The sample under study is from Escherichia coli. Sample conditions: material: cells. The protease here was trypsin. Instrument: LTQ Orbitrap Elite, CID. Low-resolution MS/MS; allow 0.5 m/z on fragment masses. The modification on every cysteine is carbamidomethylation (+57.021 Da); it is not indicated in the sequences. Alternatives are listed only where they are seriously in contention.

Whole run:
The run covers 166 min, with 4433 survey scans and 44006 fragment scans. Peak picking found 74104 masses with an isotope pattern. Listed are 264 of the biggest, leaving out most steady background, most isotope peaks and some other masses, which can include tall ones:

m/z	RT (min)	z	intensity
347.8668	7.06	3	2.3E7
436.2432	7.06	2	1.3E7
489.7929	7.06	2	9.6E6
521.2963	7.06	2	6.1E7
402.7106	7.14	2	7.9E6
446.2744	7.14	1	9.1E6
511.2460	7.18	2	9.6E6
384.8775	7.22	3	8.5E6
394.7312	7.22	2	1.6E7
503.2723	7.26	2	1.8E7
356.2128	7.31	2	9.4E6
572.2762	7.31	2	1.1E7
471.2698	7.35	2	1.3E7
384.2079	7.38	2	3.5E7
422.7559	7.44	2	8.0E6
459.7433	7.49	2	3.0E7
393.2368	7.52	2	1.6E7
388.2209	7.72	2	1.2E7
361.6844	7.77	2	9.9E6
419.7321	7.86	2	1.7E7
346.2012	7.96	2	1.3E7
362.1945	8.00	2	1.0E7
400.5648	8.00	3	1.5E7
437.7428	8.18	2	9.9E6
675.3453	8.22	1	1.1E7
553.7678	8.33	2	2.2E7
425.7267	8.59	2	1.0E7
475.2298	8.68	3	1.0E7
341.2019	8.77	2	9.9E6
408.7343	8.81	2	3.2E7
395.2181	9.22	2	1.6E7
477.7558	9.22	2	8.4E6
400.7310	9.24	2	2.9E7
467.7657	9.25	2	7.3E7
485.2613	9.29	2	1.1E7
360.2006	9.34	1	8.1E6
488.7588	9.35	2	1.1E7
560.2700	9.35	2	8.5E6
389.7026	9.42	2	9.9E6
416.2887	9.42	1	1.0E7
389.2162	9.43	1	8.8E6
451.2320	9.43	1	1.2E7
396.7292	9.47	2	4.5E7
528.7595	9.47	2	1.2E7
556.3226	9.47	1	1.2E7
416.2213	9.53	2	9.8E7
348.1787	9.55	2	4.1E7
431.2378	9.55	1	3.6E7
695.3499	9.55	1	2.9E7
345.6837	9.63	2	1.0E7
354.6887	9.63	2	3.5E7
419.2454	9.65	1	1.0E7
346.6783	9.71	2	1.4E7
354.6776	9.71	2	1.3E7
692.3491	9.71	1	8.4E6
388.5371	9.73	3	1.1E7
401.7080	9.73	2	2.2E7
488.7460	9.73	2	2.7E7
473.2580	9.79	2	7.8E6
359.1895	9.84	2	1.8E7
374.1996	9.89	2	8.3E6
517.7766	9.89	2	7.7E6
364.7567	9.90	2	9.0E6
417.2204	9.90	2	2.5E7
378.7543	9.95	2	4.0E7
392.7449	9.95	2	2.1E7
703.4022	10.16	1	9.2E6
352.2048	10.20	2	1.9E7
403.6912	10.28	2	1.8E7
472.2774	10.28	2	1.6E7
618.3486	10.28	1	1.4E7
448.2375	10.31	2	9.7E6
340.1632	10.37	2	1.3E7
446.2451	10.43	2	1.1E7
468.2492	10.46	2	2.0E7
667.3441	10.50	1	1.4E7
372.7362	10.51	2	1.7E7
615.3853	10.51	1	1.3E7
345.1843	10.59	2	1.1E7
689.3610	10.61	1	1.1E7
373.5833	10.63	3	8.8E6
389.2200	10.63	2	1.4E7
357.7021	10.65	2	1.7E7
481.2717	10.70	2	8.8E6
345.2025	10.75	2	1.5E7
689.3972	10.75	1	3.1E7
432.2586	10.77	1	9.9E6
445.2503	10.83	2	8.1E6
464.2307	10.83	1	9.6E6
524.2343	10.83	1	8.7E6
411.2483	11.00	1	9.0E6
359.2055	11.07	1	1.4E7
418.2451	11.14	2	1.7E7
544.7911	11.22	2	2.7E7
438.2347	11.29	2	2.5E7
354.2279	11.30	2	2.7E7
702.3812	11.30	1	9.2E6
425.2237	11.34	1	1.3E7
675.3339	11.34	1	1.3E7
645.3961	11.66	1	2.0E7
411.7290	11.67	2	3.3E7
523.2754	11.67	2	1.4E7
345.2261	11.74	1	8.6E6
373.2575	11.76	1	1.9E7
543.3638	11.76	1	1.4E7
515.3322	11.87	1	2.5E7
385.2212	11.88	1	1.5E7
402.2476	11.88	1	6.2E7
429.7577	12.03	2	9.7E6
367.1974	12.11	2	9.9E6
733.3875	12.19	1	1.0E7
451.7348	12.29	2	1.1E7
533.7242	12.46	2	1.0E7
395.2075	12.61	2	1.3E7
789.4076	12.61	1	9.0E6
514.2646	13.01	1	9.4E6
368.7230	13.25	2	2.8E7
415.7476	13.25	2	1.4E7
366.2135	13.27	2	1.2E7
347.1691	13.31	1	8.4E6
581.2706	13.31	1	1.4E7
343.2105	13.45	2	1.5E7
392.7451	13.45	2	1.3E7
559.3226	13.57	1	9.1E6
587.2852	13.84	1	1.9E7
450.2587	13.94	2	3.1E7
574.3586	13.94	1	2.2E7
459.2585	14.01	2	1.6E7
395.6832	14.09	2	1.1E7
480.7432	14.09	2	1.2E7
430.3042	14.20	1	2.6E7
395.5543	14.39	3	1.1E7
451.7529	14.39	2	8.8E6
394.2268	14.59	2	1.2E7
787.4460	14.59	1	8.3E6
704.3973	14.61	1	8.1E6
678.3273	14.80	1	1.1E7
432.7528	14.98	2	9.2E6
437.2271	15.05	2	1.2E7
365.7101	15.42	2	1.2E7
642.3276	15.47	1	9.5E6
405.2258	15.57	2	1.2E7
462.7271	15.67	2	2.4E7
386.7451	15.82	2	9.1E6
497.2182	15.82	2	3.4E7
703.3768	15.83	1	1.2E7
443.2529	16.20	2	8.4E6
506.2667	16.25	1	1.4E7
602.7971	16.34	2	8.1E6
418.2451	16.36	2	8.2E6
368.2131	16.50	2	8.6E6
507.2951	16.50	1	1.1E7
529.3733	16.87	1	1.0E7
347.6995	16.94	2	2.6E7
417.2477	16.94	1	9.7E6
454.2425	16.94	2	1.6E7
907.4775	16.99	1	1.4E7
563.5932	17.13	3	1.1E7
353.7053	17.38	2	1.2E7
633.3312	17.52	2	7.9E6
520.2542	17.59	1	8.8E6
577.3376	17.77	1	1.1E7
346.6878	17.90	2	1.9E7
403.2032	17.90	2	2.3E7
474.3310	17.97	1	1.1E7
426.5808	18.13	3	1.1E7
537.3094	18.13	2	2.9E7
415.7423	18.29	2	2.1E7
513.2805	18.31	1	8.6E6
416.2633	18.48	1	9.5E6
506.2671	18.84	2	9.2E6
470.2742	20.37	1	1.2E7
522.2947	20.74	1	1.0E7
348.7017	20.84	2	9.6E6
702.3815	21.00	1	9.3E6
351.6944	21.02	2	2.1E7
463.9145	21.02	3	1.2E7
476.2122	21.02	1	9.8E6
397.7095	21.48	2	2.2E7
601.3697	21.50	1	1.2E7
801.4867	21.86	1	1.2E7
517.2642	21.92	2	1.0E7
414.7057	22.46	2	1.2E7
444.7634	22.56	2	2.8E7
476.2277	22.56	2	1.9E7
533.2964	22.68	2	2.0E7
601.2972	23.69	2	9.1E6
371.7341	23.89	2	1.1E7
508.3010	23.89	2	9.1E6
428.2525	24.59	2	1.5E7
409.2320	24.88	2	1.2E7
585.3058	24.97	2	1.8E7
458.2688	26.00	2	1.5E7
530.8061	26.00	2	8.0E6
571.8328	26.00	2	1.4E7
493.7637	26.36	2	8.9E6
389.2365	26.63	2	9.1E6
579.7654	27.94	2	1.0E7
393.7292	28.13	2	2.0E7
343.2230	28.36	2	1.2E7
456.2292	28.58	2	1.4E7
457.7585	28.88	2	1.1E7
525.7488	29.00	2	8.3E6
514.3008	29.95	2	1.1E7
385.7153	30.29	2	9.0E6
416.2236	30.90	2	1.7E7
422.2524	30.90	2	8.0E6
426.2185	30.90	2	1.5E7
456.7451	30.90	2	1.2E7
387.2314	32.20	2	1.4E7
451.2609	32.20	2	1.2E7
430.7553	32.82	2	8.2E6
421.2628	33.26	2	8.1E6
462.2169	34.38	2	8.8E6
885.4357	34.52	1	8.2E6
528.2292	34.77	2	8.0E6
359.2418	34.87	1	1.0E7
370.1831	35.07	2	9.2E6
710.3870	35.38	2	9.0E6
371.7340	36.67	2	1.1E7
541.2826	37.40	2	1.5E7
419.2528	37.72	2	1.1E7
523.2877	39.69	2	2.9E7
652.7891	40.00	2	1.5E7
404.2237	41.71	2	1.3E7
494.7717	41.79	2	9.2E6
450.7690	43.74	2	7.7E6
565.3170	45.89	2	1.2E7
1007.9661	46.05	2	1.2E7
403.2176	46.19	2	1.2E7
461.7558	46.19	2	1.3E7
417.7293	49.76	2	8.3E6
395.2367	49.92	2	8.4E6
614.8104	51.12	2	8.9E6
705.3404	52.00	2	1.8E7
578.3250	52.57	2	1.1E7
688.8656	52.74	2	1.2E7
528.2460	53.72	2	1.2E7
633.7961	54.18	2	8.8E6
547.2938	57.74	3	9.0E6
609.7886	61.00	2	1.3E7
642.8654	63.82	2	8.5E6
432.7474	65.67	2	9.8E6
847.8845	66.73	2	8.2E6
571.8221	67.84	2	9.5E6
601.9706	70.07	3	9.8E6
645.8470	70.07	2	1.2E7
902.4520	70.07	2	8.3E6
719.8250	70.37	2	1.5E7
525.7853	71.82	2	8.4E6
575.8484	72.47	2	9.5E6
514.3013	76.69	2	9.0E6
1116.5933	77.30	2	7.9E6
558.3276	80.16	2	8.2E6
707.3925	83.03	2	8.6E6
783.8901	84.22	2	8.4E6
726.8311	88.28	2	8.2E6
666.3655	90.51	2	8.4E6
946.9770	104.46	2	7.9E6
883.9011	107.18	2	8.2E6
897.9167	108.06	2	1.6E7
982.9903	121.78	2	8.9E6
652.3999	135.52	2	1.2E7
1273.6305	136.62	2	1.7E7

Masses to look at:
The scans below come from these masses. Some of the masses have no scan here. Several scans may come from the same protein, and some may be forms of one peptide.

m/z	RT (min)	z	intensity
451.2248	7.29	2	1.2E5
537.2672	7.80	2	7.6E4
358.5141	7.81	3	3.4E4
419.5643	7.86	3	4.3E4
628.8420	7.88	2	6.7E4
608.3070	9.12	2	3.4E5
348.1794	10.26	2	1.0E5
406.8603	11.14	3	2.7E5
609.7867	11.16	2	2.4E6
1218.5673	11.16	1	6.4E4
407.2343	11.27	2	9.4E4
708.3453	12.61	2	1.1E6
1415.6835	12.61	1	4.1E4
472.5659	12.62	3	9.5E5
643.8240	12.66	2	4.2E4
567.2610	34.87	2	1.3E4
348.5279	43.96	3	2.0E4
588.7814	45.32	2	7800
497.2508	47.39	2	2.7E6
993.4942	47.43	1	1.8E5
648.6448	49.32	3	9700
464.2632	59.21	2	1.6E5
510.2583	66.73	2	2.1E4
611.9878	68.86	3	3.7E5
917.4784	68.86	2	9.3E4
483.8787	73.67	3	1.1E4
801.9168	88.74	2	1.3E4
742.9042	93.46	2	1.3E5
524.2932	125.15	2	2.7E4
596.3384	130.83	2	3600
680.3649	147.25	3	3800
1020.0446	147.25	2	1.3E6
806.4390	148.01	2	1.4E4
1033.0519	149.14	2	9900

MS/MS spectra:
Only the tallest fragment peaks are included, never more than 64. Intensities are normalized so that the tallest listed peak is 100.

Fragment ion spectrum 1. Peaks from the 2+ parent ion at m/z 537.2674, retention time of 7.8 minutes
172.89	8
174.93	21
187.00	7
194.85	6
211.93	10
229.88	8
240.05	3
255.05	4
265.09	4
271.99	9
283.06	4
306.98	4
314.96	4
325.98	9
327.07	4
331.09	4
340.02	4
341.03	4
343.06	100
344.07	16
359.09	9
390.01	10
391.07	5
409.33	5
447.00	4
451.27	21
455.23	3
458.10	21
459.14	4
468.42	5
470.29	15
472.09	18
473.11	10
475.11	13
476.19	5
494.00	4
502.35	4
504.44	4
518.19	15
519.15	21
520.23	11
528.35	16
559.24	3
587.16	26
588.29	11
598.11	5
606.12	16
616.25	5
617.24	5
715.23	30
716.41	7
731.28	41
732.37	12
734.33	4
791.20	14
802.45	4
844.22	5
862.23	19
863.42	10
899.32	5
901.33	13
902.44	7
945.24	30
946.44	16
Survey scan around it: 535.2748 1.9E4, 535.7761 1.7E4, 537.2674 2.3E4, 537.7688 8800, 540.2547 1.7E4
Candidate: TAGEKEDAPR
How sure: very high, 99%
Not ruled out: none found
Protein: RNA chaperone ProQ (proQ, P45577)
Matched peaks:
172.89: b2+
174.93: y1+
211.93: b3-H2O+
229.88: b3+
255.05: y2-NH3+
271.99: y2+
325.98: y3-NH3+
331.09: a4+
343.06: y3+
359.09: b4+
451.27: y8++
458.10: y4+
528.35: precursor-H2O++
587.16: y5+
588.29: y5+ isotope
598.11: b6-H2O+
616.25: b6+
715.23: y6+
716.41: y6+ isotope
731.28: b7+
732.37: b7+ isotope
844.22: y7+
899.32: b9+
901.33: y8+
902.44: y8+ isotope

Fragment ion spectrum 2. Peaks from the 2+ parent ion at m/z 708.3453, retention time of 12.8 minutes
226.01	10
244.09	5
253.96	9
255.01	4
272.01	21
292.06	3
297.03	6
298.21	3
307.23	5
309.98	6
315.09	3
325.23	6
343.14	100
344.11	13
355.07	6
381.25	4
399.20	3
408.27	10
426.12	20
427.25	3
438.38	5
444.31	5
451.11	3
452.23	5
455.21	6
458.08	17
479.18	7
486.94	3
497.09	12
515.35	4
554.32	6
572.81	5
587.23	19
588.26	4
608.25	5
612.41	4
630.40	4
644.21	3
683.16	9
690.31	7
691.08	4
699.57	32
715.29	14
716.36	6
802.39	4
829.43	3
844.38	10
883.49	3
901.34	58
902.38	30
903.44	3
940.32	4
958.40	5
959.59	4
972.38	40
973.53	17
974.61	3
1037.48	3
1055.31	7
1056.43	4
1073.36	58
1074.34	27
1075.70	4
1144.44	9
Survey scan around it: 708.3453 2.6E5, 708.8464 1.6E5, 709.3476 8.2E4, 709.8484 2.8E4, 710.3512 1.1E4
Against scan 1, the neutral mass is about 342.16 Da heavier. The peaks in common include scan 1's y3+, y4+, y5+, y6+, y7+, y8+ and y8++. Shifted by that mass: that scan's b6+ to 958.40 (b10+ here).
Candidate: EAAATAGEKEDAPR
How sure: very high, 99%
Not ruled out: none found
Protein: RNA chaperone ProQ (proQ, P45577)
Matched peaks:
244.09: a3+
253.96: b3-H2O+
272.01: b3+ or y2+
315.09: a4+
343.14: y3+
426.12: b5-H2O+
427.25: b5-H2O+ isotope
451.11: y8++
458.08: y4+
497.09: b6-H2O+
587.23: y5+
588.26: y5+ isotope
608.25: y12++
683.16: b8-H2O+
699.57: precursor-H2O++
715.29: y6+
716.36: y6+ isotope
829.43: b9+
844.38: y7+
901.34: y8+
902.38: y8+ isotope
940.32: b10-H2O+
958.40: b10+
959.59: b10+ isotope
972.38: y9+
973.53: y9+ isotope
1073.36: y10+ or b11+
1144.44: y11+ or b12+

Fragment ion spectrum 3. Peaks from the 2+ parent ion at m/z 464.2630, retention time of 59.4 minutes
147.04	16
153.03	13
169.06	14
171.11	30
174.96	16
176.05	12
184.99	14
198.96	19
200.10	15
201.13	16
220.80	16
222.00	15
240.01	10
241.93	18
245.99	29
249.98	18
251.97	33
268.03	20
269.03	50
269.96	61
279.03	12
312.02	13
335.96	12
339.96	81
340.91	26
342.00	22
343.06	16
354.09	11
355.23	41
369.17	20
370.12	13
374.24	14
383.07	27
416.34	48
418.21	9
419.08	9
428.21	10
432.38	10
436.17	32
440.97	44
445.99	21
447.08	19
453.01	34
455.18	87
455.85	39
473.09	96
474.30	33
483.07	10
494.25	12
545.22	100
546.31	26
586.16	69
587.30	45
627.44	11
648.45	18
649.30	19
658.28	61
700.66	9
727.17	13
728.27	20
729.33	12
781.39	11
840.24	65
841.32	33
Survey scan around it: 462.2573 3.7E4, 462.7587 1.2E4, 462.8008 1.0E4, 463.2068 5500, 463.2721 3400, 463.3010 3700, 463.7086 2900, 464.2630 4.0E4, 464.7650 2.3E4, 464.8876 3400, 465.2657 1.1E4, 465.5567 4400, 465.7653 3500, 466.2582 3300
Candidate: SQ(-nh3)AIEGLVK
How sure: moderate, 75%
Not ruled out: none found
Protein: Trigger factor (tig, P0A851), if the peptide is right
Matched peaks:
147.04: y1+
171.11: a2+
198.96: b2+
241.93: a3+
245.99: y2+
251.97: b3-H2O+
269.96: b3+
383.07: b4+
416.34: y4+
455.18: precursor-H2O++
545.22: y5+
546.31: y5+ isotope
658.28: y6+
729.33: y7+
781.39: b8+
840.24: y8+
841.32: y8+ isotope

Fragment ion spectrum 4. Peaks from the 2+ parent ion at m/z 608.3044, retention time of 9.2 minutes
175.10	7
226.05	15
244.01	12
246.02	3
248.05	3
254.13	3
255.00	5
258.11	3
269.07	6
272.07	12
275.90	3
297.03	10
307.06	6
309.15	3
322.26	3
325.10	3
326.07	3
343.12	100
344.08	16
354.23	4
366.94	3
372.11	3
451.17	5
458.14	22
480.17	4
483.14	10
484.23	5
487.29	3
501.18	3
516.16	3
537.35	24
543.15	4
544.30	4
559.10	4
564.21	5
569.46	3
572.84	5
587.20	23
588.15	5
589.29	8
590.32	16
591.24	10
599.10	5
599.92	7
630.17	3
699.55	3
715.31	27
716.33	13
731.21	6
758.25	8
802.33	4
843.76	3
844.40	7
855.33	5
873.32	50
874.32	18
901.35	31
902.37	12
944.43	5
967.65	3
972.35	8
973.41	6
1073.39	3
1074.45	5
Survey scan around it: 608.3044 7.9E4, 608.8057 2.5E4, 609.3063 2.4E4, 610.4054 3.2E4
Relative to scan 1, this peptide measures about 142.07 Da heavier. The peaks in common include that scan's y2+, y3+, y4+, y5+, y6+, y7+, y8+ and y8++. Moved by the same mass: scan 1's b3+ to 372.11 (b5+ here), b4+ to 501.18 (b6+ here), b6+ to 758.25 (b8+ here), b7+ to 873.32 (b9+ here).
Candidate: AATAGEKEDAPR
How sure: very high, 99%
Not ruled out: none found
Protein: RNA chaperone ProQ (proQ, P45577)
Matched peaks:
175.10: y1+
226.05: b3-H2O+
244.01: b3+
254.13: y2-H2O+
255.00: y2-NH3+
272.07: y2+
297.03: b4-H2O+
325.10: y3-H2O+
326.07: y3-NH3+
343.12: y3+
354.23: b5-H2O+
372.11: b5+
451.17: y8++
458.14: y4+
483.14: b6-H2O+
484.23: b6-H2O+ isotope
501.18: b6+
537.35: y10++
572.84: y11++
587.20: y5+
588.15: y5+ isotope
715.31: y6+
716.33: y6+ isotope
758.25: b8+
844.40: y7+
855.33: b9-H2O+
873.32: b9+
874.32: b9+ isotope
901.35: y8+
902.37: y8+ isotope
944.43: b10+
972.35: y9+
973.41: y9+ isotope
1073.39: y10+

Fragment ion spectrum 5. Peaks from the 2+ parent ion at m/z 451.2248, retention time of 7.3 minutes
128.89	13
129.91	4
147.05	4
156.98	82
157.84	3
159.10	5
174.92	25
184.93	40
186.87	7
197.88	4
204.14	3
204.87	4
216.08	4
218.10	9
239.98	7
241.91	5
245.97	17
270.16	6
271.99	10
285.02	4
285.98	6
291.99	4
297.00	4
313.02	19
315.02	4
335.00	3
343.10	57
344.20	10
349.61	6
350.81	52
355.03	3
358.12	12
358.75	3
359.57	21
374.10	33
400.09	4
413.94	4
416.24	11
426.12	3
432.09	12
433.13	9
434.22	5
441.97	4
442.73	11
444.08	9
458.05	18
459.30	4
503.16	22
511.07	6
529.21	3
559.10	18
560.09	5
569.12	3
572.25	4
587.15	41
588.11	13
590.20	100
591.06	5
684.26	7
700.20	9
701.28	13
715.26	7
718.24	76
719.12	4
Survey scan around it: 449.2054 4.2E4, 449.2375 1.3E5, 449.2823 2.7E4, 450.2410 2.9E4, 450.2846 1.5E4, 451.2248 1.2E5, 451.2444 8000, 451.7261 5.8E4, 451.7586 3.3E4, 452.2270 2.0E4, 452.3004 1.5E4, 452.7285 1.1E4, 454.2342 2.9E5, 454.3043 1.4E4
Compared with scan 1, this peptide measures about 172.09 Da lighter. Recurring here: scan 1's y1+, y2+, y3+, y4+, y5+ and y6+. Moved by the same mass: that scan's b4+ to 186.87 (b2+ here), b6+ to 444.08 (b4+ here), b7+ to 559.10 (b5+ here).
Candidate: GEKEDAPR
How sure: very high, 99%
Not ruled out: none found
Protein: RNA chaperone ProQ (proQ, P45577)
Matched peaks:
156.98: y1-H2O+
174.92: y1+
186.87: b2+
271.99: y2+
297.00: b3-H2O+
315.02: b3+
343.10: y3+
358.12: y6++
426.12: b4-H2O+
444.08: b4+
458.05: y4+
559.10: b5+
560.09: b5+ isotope
569.12: y5-H2O+
587.15: y5+
588.11: y5+ isotope
715.26: y6+

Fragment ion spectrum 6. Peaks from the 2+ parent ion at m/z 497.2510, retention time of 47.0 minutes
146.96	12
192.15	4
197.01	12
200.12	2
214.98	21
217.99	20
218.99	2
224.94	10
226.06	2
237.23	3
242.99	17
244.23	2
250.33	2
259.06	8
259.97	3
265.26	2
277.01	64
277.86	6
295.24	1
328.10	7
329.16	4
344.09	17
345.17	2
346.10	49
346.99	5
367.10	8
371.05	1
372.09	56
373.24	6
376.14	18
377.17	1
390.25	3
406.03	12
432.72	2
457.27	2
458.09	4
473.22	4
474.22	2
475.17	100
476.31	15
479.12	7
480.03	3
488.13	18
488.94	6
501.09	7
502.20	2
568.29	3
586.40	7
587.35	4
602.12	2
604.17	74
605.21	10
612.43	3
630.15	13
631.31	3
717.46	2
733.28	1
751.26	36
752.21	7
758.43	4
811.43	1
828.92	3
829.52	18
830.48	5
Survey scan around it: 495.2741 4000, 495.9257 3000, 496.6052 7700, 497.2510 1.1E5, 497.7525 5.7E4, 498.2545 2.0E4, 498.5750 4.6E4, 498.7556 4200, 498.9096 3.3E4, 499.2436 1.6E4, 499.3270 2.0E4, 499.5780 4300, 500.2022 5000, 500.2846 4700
Candidate: ELFEEQAK
How sure: very high, 99%
Not ruled out: none found
Protein: Trigger factor (tig, P0A851)
Matched peaks:
146.96: y1+
214.98: a2+
217.99: y2+
224.94: b2-H2O+
242.99: b2+
328.10: y3-H2O+
346.10: y3+
372.09: b3-H2O+
373.24: b3-H2O+ isotope
376.14: y6++
458.09: y4-NH3+
475.17: y4+
476.31: y4+ isotope
488.13: precursor-H2O++
501.09: b4-H2O+
502.20: b4-H2O+ isotope
604.17: y5+
605.21: y5+ isotope
630.15: b5-H2O+
631.31: b5-H2O+ isotope
733.28: y6-H2O+
751.26: y6+
752.21: y6+ isotope

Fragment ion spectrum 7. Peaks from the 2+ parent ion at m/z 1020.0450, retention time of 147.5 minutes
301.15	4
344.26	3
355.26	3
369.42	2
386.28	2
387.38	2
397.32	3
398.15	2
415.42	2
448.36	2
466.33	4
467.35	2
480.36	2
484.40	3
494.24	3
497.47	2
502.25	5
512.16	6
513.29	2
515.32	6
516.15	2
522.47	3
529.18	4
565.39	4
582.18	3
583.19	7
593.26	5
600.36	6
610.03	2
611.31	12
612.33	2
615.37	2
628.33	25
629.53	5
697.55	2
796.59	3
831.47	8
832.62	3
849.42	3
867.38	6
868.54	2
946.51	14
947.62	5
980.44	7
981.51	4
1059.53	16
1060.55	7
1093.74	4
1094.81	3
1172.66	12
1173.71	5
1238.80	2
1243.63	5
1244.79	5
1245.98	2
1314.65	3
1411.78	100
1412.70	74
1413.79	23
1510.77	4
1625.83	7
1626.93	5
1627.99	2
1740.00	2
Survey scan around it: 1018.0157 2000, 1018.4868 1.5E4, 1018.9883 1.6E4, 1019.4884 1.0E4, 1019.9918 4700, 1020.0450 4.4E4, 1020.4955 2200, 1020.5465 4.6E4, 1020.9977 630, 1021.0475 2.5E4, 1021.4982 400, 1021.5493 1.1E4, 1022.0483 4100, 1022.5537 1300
Candidate: ANDIDVPAALIDSEIDVLR
How sure: very high, 99%
Not ruled out: none found
Protein: Trigger factor (tig, P0A851)
Matched peaks:
301.15: b3+
386.28: a4+
387.38: y3+
502.25: y4+
512.16: b5-NH3+
513.29: b5-NH3+ isotope
529.18: b5+
600.36: a6+
611.31: b6-NH3+
612.33: b6-NH3+ isotope
615.37: y5+
628.33: b6+
629.53: b6+ isotope
831.47: y7+
832.62: y7+ isotope
849.42: b9-H2O+
867.38: b9+
868.54: b9+ isotope
946.51: y8+
947.62: y8+ isotope
980.44: b10+
981.51: b10+ isotope
1059.53: y9+
1060.55: y9+ isotope
1172.66: y10+
1173.71: y10+ isotope
1243.63: y11+
1314.65: y12+
1411.78: y13+
1412.70: y13+ isotope
1510.77: y14+
1625.83: y15+
1626.93: y15+ isotope

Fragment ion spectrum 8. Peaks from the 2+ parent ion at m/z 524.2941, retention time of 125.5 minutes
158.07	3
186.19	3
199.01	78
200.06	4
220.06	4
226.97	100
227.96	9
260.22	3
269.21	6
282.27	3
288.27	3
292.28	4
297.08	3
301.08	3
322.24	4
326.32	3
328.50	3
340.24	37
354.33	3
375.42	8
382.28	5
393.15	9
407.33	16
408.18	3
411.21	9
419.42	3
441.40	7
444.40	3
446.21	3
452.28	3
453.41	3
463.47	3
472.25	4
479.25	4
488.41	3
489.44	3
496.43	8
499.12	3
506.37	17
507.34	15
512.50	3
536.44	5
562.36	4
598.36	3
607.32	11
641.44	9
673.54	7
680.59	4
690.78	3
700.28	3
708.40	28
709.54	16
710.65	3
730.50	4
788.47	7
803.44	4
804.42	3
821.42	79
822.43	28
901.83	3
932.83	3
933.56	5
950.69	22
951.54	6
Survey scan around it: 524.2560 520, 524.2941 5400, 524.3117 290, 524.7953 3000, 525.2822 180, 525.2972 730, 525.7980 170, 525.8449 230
Candidate: PELTAEFIK
How sure: very high, 99%
Not ruled out: none found
Protein: Trigger factor (tig, P0A851)
Matched peaks:
199.01: a2+
226.97: b2+
260.22: y2+
322.24: b3-H2O+
340.24: b3+
407.33: y3+
408.18: y3+ isotope
411.21: y7++
441.40: b4+
512.50: b5+
536.44: y4+
607.32: y5+
641.44: b6+
708.40: y6+
709.54: y6+ isotope
788.47: b7+
803.44: y7-H2O+
821.42: y7+
822.43: y7+ isotope
933.56: y8-NH3+
950.69: y8+
951.54: y8+ isotope

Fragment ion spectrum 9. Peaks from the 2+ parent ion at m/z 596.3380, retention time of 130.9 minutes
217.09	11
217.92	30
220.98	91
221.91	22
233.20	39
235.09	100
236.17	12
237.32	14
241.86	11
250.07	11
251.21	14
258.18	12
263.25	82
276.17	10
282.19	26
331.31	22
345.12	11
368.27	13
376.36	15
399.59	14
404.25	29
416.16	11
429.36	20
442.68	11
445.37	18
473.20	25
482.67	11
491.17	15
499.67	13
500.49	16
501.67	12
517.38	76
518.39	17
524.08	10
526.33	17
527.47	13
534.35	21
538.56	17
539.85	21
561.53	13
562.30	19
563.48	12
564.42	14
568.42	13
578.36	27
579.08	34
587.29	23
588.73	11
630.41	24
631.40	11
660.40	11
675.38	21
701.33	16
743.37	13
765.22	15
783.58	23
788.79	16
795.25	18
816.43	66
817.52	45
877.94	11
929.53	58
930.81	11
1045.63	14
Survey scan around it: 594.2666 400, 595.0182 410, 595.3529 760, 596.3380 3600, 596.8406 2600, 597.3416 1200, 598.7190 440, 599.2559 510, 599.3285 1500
Candidate: N(deam)FIDAIIKEK
How sure: very high, 98%
Not ruled out: none found
Protein: Trigger factor (tig, P0A851)
Matched peaks:
235.09: a2+
258.18: y2-H2O+
263.25: b2+
276.17: y2+
404.25: y3+
473.20: b4-H2O+
491.17: b4+
517.38: y4+
518.39: y4+ isotope
562.30: b5+
587.29: precursor-H2O++
630.41: y5+
631.40: y5+ isotope
675.38: b6+
701.33: y6+
816.43: y7+
929.53: y8+
1045.63: b9+

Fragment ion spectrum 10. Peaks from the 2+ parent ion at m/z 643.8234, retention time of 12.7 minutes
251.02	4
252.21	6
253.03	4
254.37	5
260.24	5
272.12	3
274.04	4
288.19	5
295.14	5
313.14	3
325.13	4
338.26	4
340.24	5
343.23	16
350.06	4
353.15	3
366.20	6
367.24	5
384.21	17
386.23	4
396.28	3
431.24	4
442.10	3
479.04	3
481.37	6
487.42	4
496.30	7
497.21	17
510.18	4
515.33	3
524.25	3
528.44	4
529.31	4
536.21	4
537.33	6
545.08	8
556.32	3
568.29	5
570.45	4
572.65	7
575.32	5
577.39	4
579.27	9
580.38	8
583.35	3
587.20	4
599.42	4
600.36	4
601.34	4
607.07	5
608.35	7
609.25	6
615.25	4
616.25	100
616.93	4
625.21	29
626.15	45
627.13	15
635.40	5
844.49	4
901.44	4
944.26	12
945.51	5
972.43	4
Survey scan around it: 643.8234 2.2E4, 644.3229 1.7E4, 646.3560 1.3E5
Against scan 4, the neutral mass is about 71.04 Da heavier. Recurring here: that scan's y2+, y3+, y5+, y7+, y8+ and y9+. Shifted by that mass: scan 4's b9+ to 944.26 (b10+ here).
Candidate: AAATAGEKEDAPR
How sure: high, 90%
Not ruled out: none found
Protein: RNA chaperone ProQ (proQ, P45577)
Matched peaks:
272.12: y2+
343.23: y3+
386.23: b5+
587.20: y5+
844.49: y7+
901.44: y8+
944.26: b10+
972.43: y9+

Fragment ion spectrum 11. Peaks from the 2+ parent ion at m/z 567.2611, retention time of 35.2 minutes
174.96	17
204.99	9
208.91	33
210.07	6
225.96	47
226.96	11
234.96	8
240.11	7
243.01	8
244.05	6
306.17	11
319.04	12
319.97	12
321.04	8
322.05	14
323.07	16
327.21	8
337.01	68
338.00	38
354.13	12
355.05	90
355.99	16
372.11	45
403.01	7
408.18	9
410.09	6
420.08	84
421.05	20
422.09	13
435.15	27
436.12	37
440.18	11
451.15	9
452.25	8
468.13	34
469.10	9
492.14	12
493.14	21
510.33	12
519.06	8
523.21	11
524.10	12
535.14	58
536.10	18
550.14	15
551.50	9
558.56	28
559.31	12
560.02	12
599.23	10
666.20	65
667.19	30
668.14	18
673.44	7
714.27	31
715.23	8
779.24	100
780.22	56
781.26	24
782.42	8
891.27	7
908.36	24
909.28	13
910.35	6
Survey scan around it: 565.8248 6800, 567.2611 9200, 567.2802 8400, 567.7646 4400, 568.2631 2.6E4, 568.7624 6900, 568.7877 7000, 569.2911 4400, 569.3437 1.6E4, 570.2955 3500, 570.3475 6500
Candidate: N(-nh3)KELMDNMR
How sure: high, 85%
Not ruled out: none found
Protein: Trigger factor (tig, P0A851)
Matched peaks:
174.96: y1+
208.91: b2-NH3+
225.96: b2+
306.17: y2+
327.21: a3+
337.01: b3-H2O+
355.05: b3+
355.99: b3+ isotope
403.01: y3-NH3+
420.08: y3+
421.05: y3+ isotope
440.18: a4+
451.15: b4-NH3+
468.13: b4+
469.10: b4+ isotope
535.14: y4+
536.10: y4+ isotope
599.23: b5+
666.20: y5+
667.19: y5+ isotope
714.27: b6+
715.23: b6+ isotope
779.24: y6+
780.22: y6+ isotope
891.27: y7-NH3+
908.36: y7+
909.28: y7+ isotope

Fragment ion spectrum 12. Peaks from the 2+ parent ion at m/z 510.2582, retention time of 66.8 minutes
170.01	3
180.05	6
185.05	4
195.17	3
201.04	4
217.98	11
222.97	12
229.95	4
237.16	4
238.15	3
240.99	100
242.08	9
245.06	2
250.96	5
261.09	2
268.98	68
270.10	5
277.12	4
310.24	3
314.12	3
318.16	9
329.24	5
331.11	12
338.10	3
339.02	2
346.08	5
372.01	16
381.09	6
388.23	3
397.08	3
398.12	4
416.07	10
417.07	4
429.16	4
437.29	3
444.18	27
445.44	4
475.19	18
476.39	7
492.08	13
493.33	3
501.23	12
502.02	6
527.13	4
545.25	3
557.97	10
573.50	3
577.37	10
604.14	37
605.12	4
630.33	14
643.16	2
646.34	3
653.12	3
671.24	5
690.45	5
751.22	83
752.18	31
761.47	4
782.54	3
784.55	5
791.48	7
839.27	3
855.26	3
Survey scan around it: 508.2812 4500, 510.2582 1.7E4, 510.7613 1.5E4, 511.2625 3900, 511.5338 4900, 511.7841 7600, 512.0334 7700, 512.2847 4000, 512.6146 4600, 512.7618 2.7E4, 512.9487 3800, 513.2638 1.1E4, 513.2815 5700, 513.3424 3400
Against scan 6, the neutral mass is about 26.01 Da heavier. The peaks in common include scan 6's y2+, y3+, y4+, y5+ and y6+. Shifted by that mass: that scan's b2+ to 268.98.
Candidate: (+26)-ELFEEQAK
How sure: low, 50%
Not ruled out: none found
Protein: Trigger factor (tig, P0A851), if the peptide is right
Matched peaks:
201.04: y2-NH3+
217.98: y2+
240.99: a2+
250.96: b2-H2O+
268.98: b2+
346.08: y3+
398.12: b3-H2O+
416.07: b3+
417.07: b3+ isotope
475.19: y4+
501.23: precursor-H2O++
527.13: b4-H2O+
545.25: b4+
604.14: y5+
605.12: y5+ isotope
751.22: y6+
752.18: y6+ isotope
855.26: b7-H2O+

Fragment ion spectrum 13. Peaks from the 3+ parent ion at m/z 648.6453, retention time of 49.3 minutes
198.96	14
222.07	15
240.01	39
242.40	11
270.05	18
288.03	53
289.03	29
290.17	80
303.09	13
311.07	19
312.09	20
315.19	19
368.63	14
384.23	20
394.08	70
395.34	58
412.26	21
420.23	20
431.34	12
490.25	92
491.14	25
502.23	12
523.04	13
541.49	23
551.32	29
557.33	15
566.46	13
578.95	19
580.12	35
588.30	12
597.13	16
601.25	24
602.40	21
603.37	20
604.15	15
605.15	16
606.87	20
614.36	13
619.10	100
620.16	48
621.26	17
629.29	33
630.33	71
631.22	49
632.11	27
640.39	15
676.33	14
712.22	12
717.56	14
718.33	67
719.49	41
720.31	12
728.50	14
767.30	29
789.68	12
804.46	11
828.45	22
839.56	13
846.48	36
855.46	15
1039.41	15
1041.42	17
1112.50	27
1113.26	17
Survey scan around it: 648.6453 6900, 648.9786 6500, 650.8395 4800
Candidate: (pyro)-QQATWKEKDGAVEAEDR
How sure: very high, 99%
Not ruled out: none found
Protein: Trigger factor (tig, P0A851)
Matched peaks:
222.07: b2-H2O+
240.01: b2+
290.17: y2+
311.07: b3+
384.23: a4+
395.34: y7++
412.26: b4+
490.25: y4+
491.14: y4+ isotope
619.10: y5+
620.16: y5+ isotope
718.33: y6+
719.49: y6+ isotope
767.30: y13++
846.48: y8+
855.46: b7+

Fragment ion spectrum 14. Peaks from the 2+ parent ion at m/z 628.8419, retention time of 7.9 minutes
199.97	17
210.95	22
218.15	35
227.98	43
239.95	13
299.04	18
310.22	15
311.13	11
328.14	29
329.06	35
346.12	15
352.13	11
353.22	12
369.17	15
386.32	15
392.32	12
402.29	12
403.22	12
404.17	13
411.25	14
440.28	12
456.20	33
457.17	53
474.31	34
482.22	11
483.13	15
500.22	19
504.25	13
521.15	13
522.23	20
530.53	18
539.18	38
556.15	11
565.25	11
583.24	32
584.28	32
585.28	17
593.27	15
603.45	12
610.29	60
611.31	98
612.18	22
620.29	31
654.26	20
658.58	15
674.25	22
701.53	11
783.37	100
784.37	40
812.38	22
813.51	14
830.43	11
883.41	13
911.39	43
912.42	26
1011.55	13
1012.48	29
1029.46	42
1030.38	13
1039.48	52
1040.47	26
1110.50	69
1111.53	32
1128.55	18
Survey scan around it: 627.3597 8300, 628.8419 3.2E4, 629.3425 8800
Candidate: VQAQRAEQQAK
How sure: very high, 99%
Not ruled out: none found
Protein: RNA chaperone ProQ (proQ, P45577)
Matched peaks:
218.15: y2+
227.98: b2+
299.04: b3+
328.14: y3-H2O+
346.12: y3+
392.32: b7++
456.20: y4-H2O+ or b8++
457.17: y4-NH3+
474.31: y4+
565.25: b5-H2O+
583.24: b5+
654.26: b6+
674.25: y6+
783.37: b7+
784.37: b7+ isotope
812.38: y7-H2O+
813.51: y7-H2O+ isotope
830.43: y7+
883.41: a8+
911.39: b8+
912.42: b8+ isotope
1012.48: y9-NH3+
1029.46: y9+
1030.38: y9+ isotope
1039.48: b9+
1040.47: b9+ isotope
1110.50: b10+
1111.53: b10+ isotope

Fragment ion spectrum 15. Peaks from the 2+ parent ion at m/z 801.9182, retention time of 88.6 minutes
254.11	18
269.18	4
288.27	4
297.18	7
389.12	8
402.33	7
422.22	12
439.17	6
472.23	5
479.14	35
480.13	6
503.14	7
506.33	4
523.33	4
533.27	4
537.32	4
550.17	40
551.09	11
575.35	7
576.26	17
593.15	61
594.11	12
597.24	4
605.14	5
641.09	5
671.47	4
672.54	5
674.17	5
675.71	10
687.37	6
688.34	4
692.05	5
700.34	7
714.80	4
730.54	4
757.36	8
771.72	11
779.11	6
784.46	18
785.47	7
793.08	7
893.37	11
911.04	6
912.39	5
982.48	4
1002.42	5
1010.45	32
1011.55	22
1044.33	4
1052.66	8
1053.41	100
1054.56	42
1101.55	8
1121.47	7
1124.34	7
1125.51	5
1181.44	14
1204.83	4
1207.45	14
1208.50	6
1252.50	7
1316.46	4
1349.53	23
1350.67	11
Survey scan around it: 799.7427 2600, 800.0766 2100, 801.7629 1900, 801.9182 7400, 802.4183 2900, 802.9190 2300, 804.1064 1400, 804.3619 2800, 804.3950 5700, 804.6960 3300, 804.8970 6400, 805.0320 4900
Candidate: (+26)-INPAGAPTYVPGEYK
How sure: high, 90%
Not ruled out: none found
Protein: Trigger factor (tig, P0A851)
Matched peaks:
254.11: b2+
422.22: b4+
439.17: y3+
479.14: b5+
480.13: b5+ isotope
533.27: b6-NH3+
550.17: b6+
551.09: b6+ isotope
593.15: y5+
594.11: y5+ isotope
674.17: y6-H2O+
675.71: y13++
893.37: b9-H2O+
982.48: a10+
1010.45: b10+
1011.55: b10+ isotope
1053.41: y9+
1054.56: y9+ isotope
1181.44: y11+
1252.50: y12+
1349.53: y13+
1350.67: y13+ isotope

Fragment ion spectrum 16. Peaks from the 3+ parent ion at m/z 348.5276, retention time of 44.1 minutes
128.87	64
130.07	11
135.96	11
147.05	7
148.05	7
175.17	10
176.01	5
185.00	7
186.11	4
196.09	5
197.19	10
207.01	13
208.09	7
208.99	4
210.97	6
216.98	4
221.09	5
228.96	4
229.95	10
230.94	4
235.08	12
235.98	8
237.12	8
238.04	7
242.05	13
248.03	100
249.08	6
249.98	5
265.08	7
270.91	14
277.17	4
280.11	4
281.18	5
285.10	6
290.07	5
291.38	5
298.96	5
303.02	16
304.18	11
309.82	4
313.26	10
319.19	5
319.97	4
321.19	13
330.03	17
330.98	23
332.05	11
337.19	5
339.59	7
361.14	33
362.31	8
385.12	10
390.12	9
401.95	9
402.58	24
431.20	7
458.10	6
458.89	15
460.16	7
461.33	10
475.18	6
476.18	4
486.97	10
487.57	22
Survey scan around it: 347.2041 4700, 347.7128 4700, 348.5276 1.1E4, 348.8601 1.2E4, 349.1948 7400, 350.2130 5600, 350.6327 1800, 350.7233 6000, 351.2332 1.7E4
Candidate: LHGFNNLTK
How sure: low, 55%
Not ruled out: NRGGSPNLTK - very low, 5%
Protein: S-adenosylmethionine decarboxylase proenzyme (speD, P0A7F7), if the peptide is right
Matched peaks (top candidate):
147.05: y1+
248.03: y2+
361.14: y3+
362.31: y3+ isotope

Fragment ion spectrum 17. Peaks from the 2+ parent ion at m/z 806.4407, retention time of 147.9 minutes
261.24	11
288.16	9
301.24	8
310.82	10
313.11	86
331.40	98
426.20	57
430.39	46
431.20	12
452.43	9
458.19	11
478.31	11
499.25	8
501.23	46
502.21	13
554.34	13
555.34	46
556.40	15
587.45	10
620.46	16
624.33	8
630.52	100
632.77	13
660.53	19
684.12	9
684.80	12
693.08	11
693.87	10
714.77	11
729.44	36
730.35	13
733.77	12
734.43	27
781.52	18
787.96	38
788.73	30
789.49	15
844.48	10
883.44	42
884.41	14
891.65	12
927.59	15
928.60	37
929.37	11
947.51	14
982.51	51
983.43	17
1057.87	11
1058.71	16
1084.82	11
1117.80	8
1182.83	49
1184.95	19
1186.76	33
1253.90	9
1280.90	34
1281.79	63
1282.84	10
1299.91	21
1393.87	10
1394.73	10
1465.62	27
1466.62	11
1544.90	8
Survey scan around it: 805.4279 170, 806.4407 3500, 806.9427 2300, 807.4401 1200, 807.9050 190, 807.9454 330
Candidate: (fo)-NVALEEQAVEAVLAK
How sure: high, 90%
Not ruled out: none found
Protein: Trigger factor (tig, P0A851)
Matched peaks:
313.11: b3+
331.40: y3+
426.20: b4+
430.39: y4+
431.20: y4+ isotope
501.23: y5+
502.21: y5+ isotope
555.34: b5+
556.40: b5+ isotope
630.52: y6+
729.44: y7+
730.35: y7+ isotope
883.44: b8+
884.41: b8+ isotope
928.60: y9+
982.51: b9+
983.43: b9+ isotope
1057.87: y10+
1182.83: b11+
1186.76: y11+
1281.79: b12+
1282.84: b12+ isotope
1299.91: y12+
1394.73: b13+
1465.62: b14+
1466.62: b14+ isotope

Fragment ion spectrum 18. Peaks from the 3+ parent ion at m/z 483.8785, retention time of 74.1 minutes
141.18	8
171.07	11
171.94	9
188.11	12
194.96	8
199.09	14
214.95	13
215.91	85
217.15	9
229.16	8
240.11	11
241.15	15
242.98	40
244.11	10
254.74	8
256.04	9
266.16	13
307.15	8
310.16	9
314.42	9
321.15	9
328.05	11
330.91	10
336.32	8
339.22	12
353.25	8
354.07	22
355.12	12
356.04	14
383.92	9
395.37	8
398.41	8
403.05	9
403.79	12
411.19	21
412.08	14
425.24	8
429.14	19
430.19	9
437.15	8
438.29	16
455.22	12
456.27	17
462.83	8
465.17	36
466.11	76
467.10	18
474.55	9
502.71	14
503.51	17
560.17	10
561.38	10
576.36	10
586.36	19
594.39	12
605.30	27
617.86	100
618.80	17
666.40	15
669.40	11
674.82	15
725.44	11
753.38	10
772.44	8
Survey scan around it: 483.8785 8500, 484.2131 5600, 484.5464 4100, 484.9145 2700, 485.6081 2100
Candidate: TNDDFFEM(ox)MKR
How sure: low, 55%
Not ruled out: TNDDFFEMM(ox)KR - low, 45%
Protein: Transcription termination factor Rho (rho, P0AG32)
Matched peaks (top candidate):
188.11: a2+
199.09: b2-NH3+
215.91: b2+
429.14: y6++ or b4-NH3+
502.71: y7++
560.17: y8++
617.86: y9++
674.82: y10++

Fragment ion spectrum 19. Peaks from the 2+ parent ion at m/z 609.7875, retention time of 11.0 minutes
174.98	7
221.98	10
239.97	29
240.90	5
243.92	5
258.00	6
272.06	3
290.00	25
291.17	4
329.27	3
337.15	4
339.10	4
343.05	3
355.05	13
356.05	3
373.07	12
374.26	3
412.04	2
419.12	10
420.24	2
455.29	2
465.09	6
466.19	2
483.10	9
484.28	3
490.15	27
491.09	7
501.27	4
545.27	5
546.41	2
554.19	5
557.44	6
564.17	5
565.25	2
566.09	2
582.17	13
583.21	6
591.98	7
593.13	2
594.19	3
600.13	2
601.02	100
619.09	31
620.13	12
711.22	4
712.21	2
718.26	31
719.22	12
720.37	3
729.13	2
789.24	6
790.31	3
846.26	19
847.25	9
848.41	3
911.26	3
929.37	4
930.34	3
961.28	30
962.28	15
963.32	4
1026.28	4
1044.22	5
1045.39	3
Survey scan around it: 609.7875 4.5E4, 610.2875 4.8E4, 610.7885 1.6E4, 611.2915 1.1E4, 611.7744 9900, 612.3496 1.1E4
Relative to scan 13, this peptide measures about 725.35 Da lighter. Recurring here: scan 13's y2+, y4+, y5+, y6+ and y8+.
Candidate: EKDGAVEAEDR
How sure: very high, 99%
Not ruled out: none found
Protein: Trigger factor (tig, P0A851)
Matched peaks:
174.98: y1+
239.97: b2-H2O+
258.00: b2+
272.06: y2-H2O+
290.00: y2+
355.05: b3-H2O+
373.07: b3+
374.26: b3+ isotope
412.04: b4-H2O+
419.12: y3+
420.24: y3+ isotope
483.10: b5-H2O+
484.28: b5-H2O+ isotope
490.15: y4+
491.09: y4+ isotope
545.27: y10++
582.17: b6-H2O+
600.13: b6+
601.02: precursor-H2O++
619.09: y5+
620.13: y5+ isotope
711.22: b7-H2O+
718.26: y6+
719.22: y6+ isotope
729.13: b7+
789.24: y7+
790.31: y7+ isotope
846.26: y8+
847.25: y8+ isotope
911.26: b9-H2O+
929.37: b9+
961.28: y9+
962.28: y9+ isotope
1026.28: b10-H2O+

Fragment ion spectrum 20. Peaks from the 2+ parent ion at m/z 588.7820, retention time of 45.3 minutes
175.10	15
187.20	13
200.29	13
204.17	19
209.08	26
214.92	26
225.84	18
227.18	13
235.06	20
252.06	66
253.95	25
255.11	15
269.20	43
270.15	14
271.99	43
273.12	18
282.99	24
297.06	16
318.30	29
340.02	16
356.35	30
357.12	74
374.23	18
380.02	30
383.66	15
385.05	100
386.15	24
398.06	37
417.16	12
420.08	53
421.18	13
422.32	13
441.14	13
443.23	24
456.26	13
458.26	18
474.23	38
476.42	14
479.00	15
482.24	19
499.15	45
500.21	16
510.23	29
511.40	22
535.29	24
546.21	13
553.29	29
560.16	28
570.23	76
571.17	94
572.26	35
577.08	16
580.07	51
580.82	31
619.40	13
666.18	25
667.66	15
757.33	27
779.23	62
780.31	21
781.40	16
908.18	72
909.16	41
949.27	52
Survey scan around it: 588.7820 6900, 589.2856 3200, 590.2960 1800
Compared with scan 11, the neutral mass is about 43.04 Da heavier. Recurring here: scan 11's y1+, y3+, y4+, y5+, y6+ and y7+. Moved by the same mass: scan 11's b2+ to 269.20, b3+ to 398.06, b6+ to 757.33.
Candidate: (+26)-NKELMDNMR
How sure: moderate, 80%
Not ruled out: none found
Protein: Trigger factor (tig, P0A851), if the peptide is right
Matched peaks:
175.10: y1+
252.06: b2-NH3+
269.20: b2+
380.02: b3-H2O+
398.06: b3+
420.08: y3+
421.18: y3+ isotope
535.29: y4+
580.07: precursor-H2O++
666.18: y5+
757.33: b6+
779.23: y6+
780.31: y6+ isotope
908.18: y7+
909.16: y7+ isotope

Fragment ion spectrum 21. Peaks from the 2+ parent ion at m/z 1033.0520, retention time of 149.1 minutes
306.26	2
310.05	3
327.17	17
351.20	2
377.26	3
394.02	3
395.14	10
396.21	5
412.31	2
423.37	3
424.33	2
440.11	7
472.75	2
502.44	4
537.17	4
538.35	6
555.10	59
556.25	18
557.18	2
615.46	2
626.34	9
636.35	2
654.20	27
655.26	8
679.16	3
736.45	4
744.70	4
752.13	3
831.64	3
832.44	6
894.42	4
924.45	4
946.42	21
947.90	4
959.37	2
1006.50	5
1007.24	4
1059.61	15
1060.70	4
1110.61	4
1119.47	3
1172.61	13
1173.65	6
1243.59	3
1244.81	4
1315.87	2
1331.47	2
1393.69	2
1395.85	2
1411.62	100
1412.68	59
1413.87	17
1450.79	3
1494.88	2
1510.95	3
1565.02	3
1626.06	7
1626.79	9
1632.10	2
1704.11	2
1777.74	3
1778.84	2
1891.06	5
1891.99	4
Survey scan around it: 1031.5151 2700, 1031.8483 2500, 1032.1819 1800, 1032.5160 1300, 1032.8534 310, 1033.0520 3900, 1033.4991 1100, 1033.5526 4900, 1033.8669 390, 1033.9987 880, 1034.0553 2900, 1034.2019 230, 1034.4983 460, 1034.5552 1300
Relative to scan 7, this peptide measures about 26.01 Da heavier. Recurring here: that scan's y5+, y7+, y8+, y9+, y10+, y11+, y13+ and y14+. Moved by the same mass: that scan's b3+ to 327.17, b5+ to 555.10, b6+ to 654.20, b10+ to 1006.50.
Candidate: (+26)-ANDIDVPAALIDSEIDVLR
How sure: high, 90%
Not ruled out: none found
Protein: Trigger factor (tig, P0A851)
Matched peaks:
310.05: b3-NH3+
327.17: b3+
412.31: a4+
440.11: b4+
502.44: y4+
537.17: b5-H2O+
538.35: b5-NH3+
555.10: b5+
556.25: b5+ isotope
615.46: y5+
626.34: a6+
636.35: b6-H2O+
654.20: b6+
655.26: b6+ isotope
831.64: y7+
946.42: y8+
1006.50: b10+
1059.61: y9+
1060.70: y9+ isotope
1119.47: b11+
1172.61: y10+
1173.65: y10+ isotope
1243.59: y11+
1393.69: y13-H2O+
1411.62: y13+
1412.68: y13+ isotope
1450.79: b14+
1510.95: y14+
1777.74: b17+
1778.84: b17+ isotope
1891.06: b18+
1891.99: b18+ isotope

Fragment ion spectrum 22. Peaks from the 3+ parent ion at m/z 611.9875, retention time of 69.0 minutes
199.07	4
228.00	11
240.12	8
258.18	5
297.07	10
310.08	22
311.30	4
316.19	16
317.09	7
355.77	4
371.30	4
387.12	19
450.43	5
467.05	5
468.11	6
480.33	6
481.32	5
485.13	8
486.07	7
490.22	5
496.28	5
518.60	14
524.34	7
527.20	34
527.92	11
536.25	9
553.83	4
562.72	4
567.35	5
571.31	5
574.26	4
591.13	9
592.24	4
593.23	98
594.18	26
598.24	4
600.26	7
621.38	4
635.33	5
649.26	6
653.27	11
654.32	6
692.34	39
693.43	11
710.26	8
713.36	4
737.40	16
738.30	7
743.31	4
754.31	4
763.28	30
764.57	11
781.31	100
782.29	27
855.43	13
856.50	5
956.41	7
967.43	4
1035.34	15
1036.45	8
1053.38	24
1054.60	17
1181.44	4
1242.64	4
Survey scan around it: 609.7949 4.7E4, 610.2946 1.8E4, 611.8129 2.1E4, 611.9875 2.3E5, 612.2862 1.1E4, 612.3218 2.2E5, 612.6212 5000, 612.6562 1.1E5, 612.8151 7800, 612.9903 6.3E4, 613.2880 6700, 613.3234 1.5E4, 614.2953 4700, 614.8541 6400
Against scan 15, this peptide measures about 231.12 Da heavier. Shared peaks include scan 15's y5+, y9+ and y11+. Shifted by that mass: that scan's b2+ to 485.13 (b4+ here), b4+ to 653.27 (b6+ here), b5+ to 710.26 (b7+ here), b6+ to 781.31 (b8+ here).
Candidate: EKINPAGAPTYVPGEYK
How sure: very high, 99%
Not ruled out: none found
Protein: Trigger factor (tig, P0A851)
Matched peaks:
240.12: b2-H2O+
258.18: b2+
297.07: y5++
310.08: y2+
355.77: b7++
468.11: b4-NH3+
485.13: b4+
490.22: b10++
496.28: y4+
527.20: y9++
591.13: y11++
593.23: y5+
594.18: y5+ isotope
621.38: b12++
635.33: b6-H2O+
653.27: b6+
654.32: b6+ isotope
692.34: y6+
693.43: y6+ isotope
710.26: b7+
763.28: b15++
781.31: b8+
782.29: b8+ isotope
855.43: y7+
856.50: y7+ isotope
956.41: y8+
1053.38: y9+
1181.44: y11+

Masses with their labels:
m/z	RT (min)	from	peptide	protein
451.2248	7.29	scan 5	GEKEDAPR	proQ
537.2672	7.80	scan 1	TAGEKEDAPR	proQ
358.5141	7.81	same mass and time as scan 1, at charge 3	TAGEKEDAPR	proQ
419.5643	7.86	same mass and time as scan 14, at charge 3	VQAQRAEQQAK	proQ
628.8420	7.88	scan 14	VQAQRAEQQAK	proQ
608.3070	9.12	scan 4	AATAGEKEDAPR	proQ
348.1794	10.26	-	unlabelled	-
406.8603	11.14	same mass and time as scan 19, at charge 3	EKDGAVEAEDR	tig
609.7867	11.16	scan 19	EKDGAVEAEDR	tig
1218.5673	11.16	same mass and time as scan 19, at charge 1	EKDGAVEAEDR	tig
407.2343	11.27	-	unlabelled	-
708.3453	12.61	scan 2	EAAATAGEKEDAPR	proQ
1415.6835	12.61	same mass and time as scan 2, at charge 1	EAAATAGEKEDAPR	proQ
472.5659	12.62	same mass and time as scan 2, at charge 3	EAAATAGEKEDAPR	proQ
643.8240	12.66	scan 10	AAATAGEKEDAPR	proQ
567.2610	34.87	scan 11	N(-nh3)KELMDNMR	tig
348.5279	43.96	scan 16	LHGFNNLTK (uncertain)	speD, if the peptide is right
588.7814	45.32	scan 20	(+26)-NKELMDNMR (uncertain)	tig, if the peptide is right
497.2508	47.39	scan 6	ELFEEQAK	tig
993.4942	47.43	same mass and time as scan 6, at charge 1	ELFEEQAK	tig
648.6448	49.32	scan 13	(pyro)-QQATWKEKDGAVEAEDR	tig
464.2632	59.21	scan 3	SQ(-nh3)AIEGLVK (uncertain)	tig, if the peptide is right
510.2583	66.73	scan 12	(+26)-ELFEEQAK (uncertain)	tig, if the peptide is right
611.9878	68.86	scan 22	EKINPAGAPTYVPGEYK	tig
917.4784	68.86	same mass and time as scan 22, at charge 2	EKINPAGAPTYVPGEYK	tig
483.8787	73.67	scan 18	TNDDFFEM(ox)MKR (site uncertain)	rho
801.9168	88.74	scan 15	(+26)-INPAGAPTYVPGEYK	tig
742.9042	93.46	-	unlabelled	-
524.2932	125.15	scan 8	PELTAEFIK	tig
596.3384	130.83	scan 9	N(deam)FIDAIIKEK	tig
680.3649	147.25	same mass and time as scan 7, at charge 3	ANDIDVPAALIDSEIDVLR	tig
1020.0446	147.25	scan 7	ANDIDVPAALIDSEIDVLR	tig
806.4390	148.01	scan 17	(fo)-NVALEEQAVEAVLAK	tig
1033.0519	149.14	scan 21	(+26)-ANDIDVPAALIDSEIDVLR	tig

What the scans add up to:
- Scans 1, 2, 4, 5, 10 and 14: 6 peptides of RNA chaperone ProQ (proQ, P45577). These scans cover residues 110-120 and 123-136 of its 232 residues.
- Scans 6, 7, 8, 9, 11, 13, 15, 17, 19, 21 and 22: 10 peptides of Trigger factor (tig, P0A851). These scans cover residues 74-98, 147-163, 246-254, 297-315, 335-342 and 391-414 of its 432 residues. Scans 3, 12 and 20 may belong here too.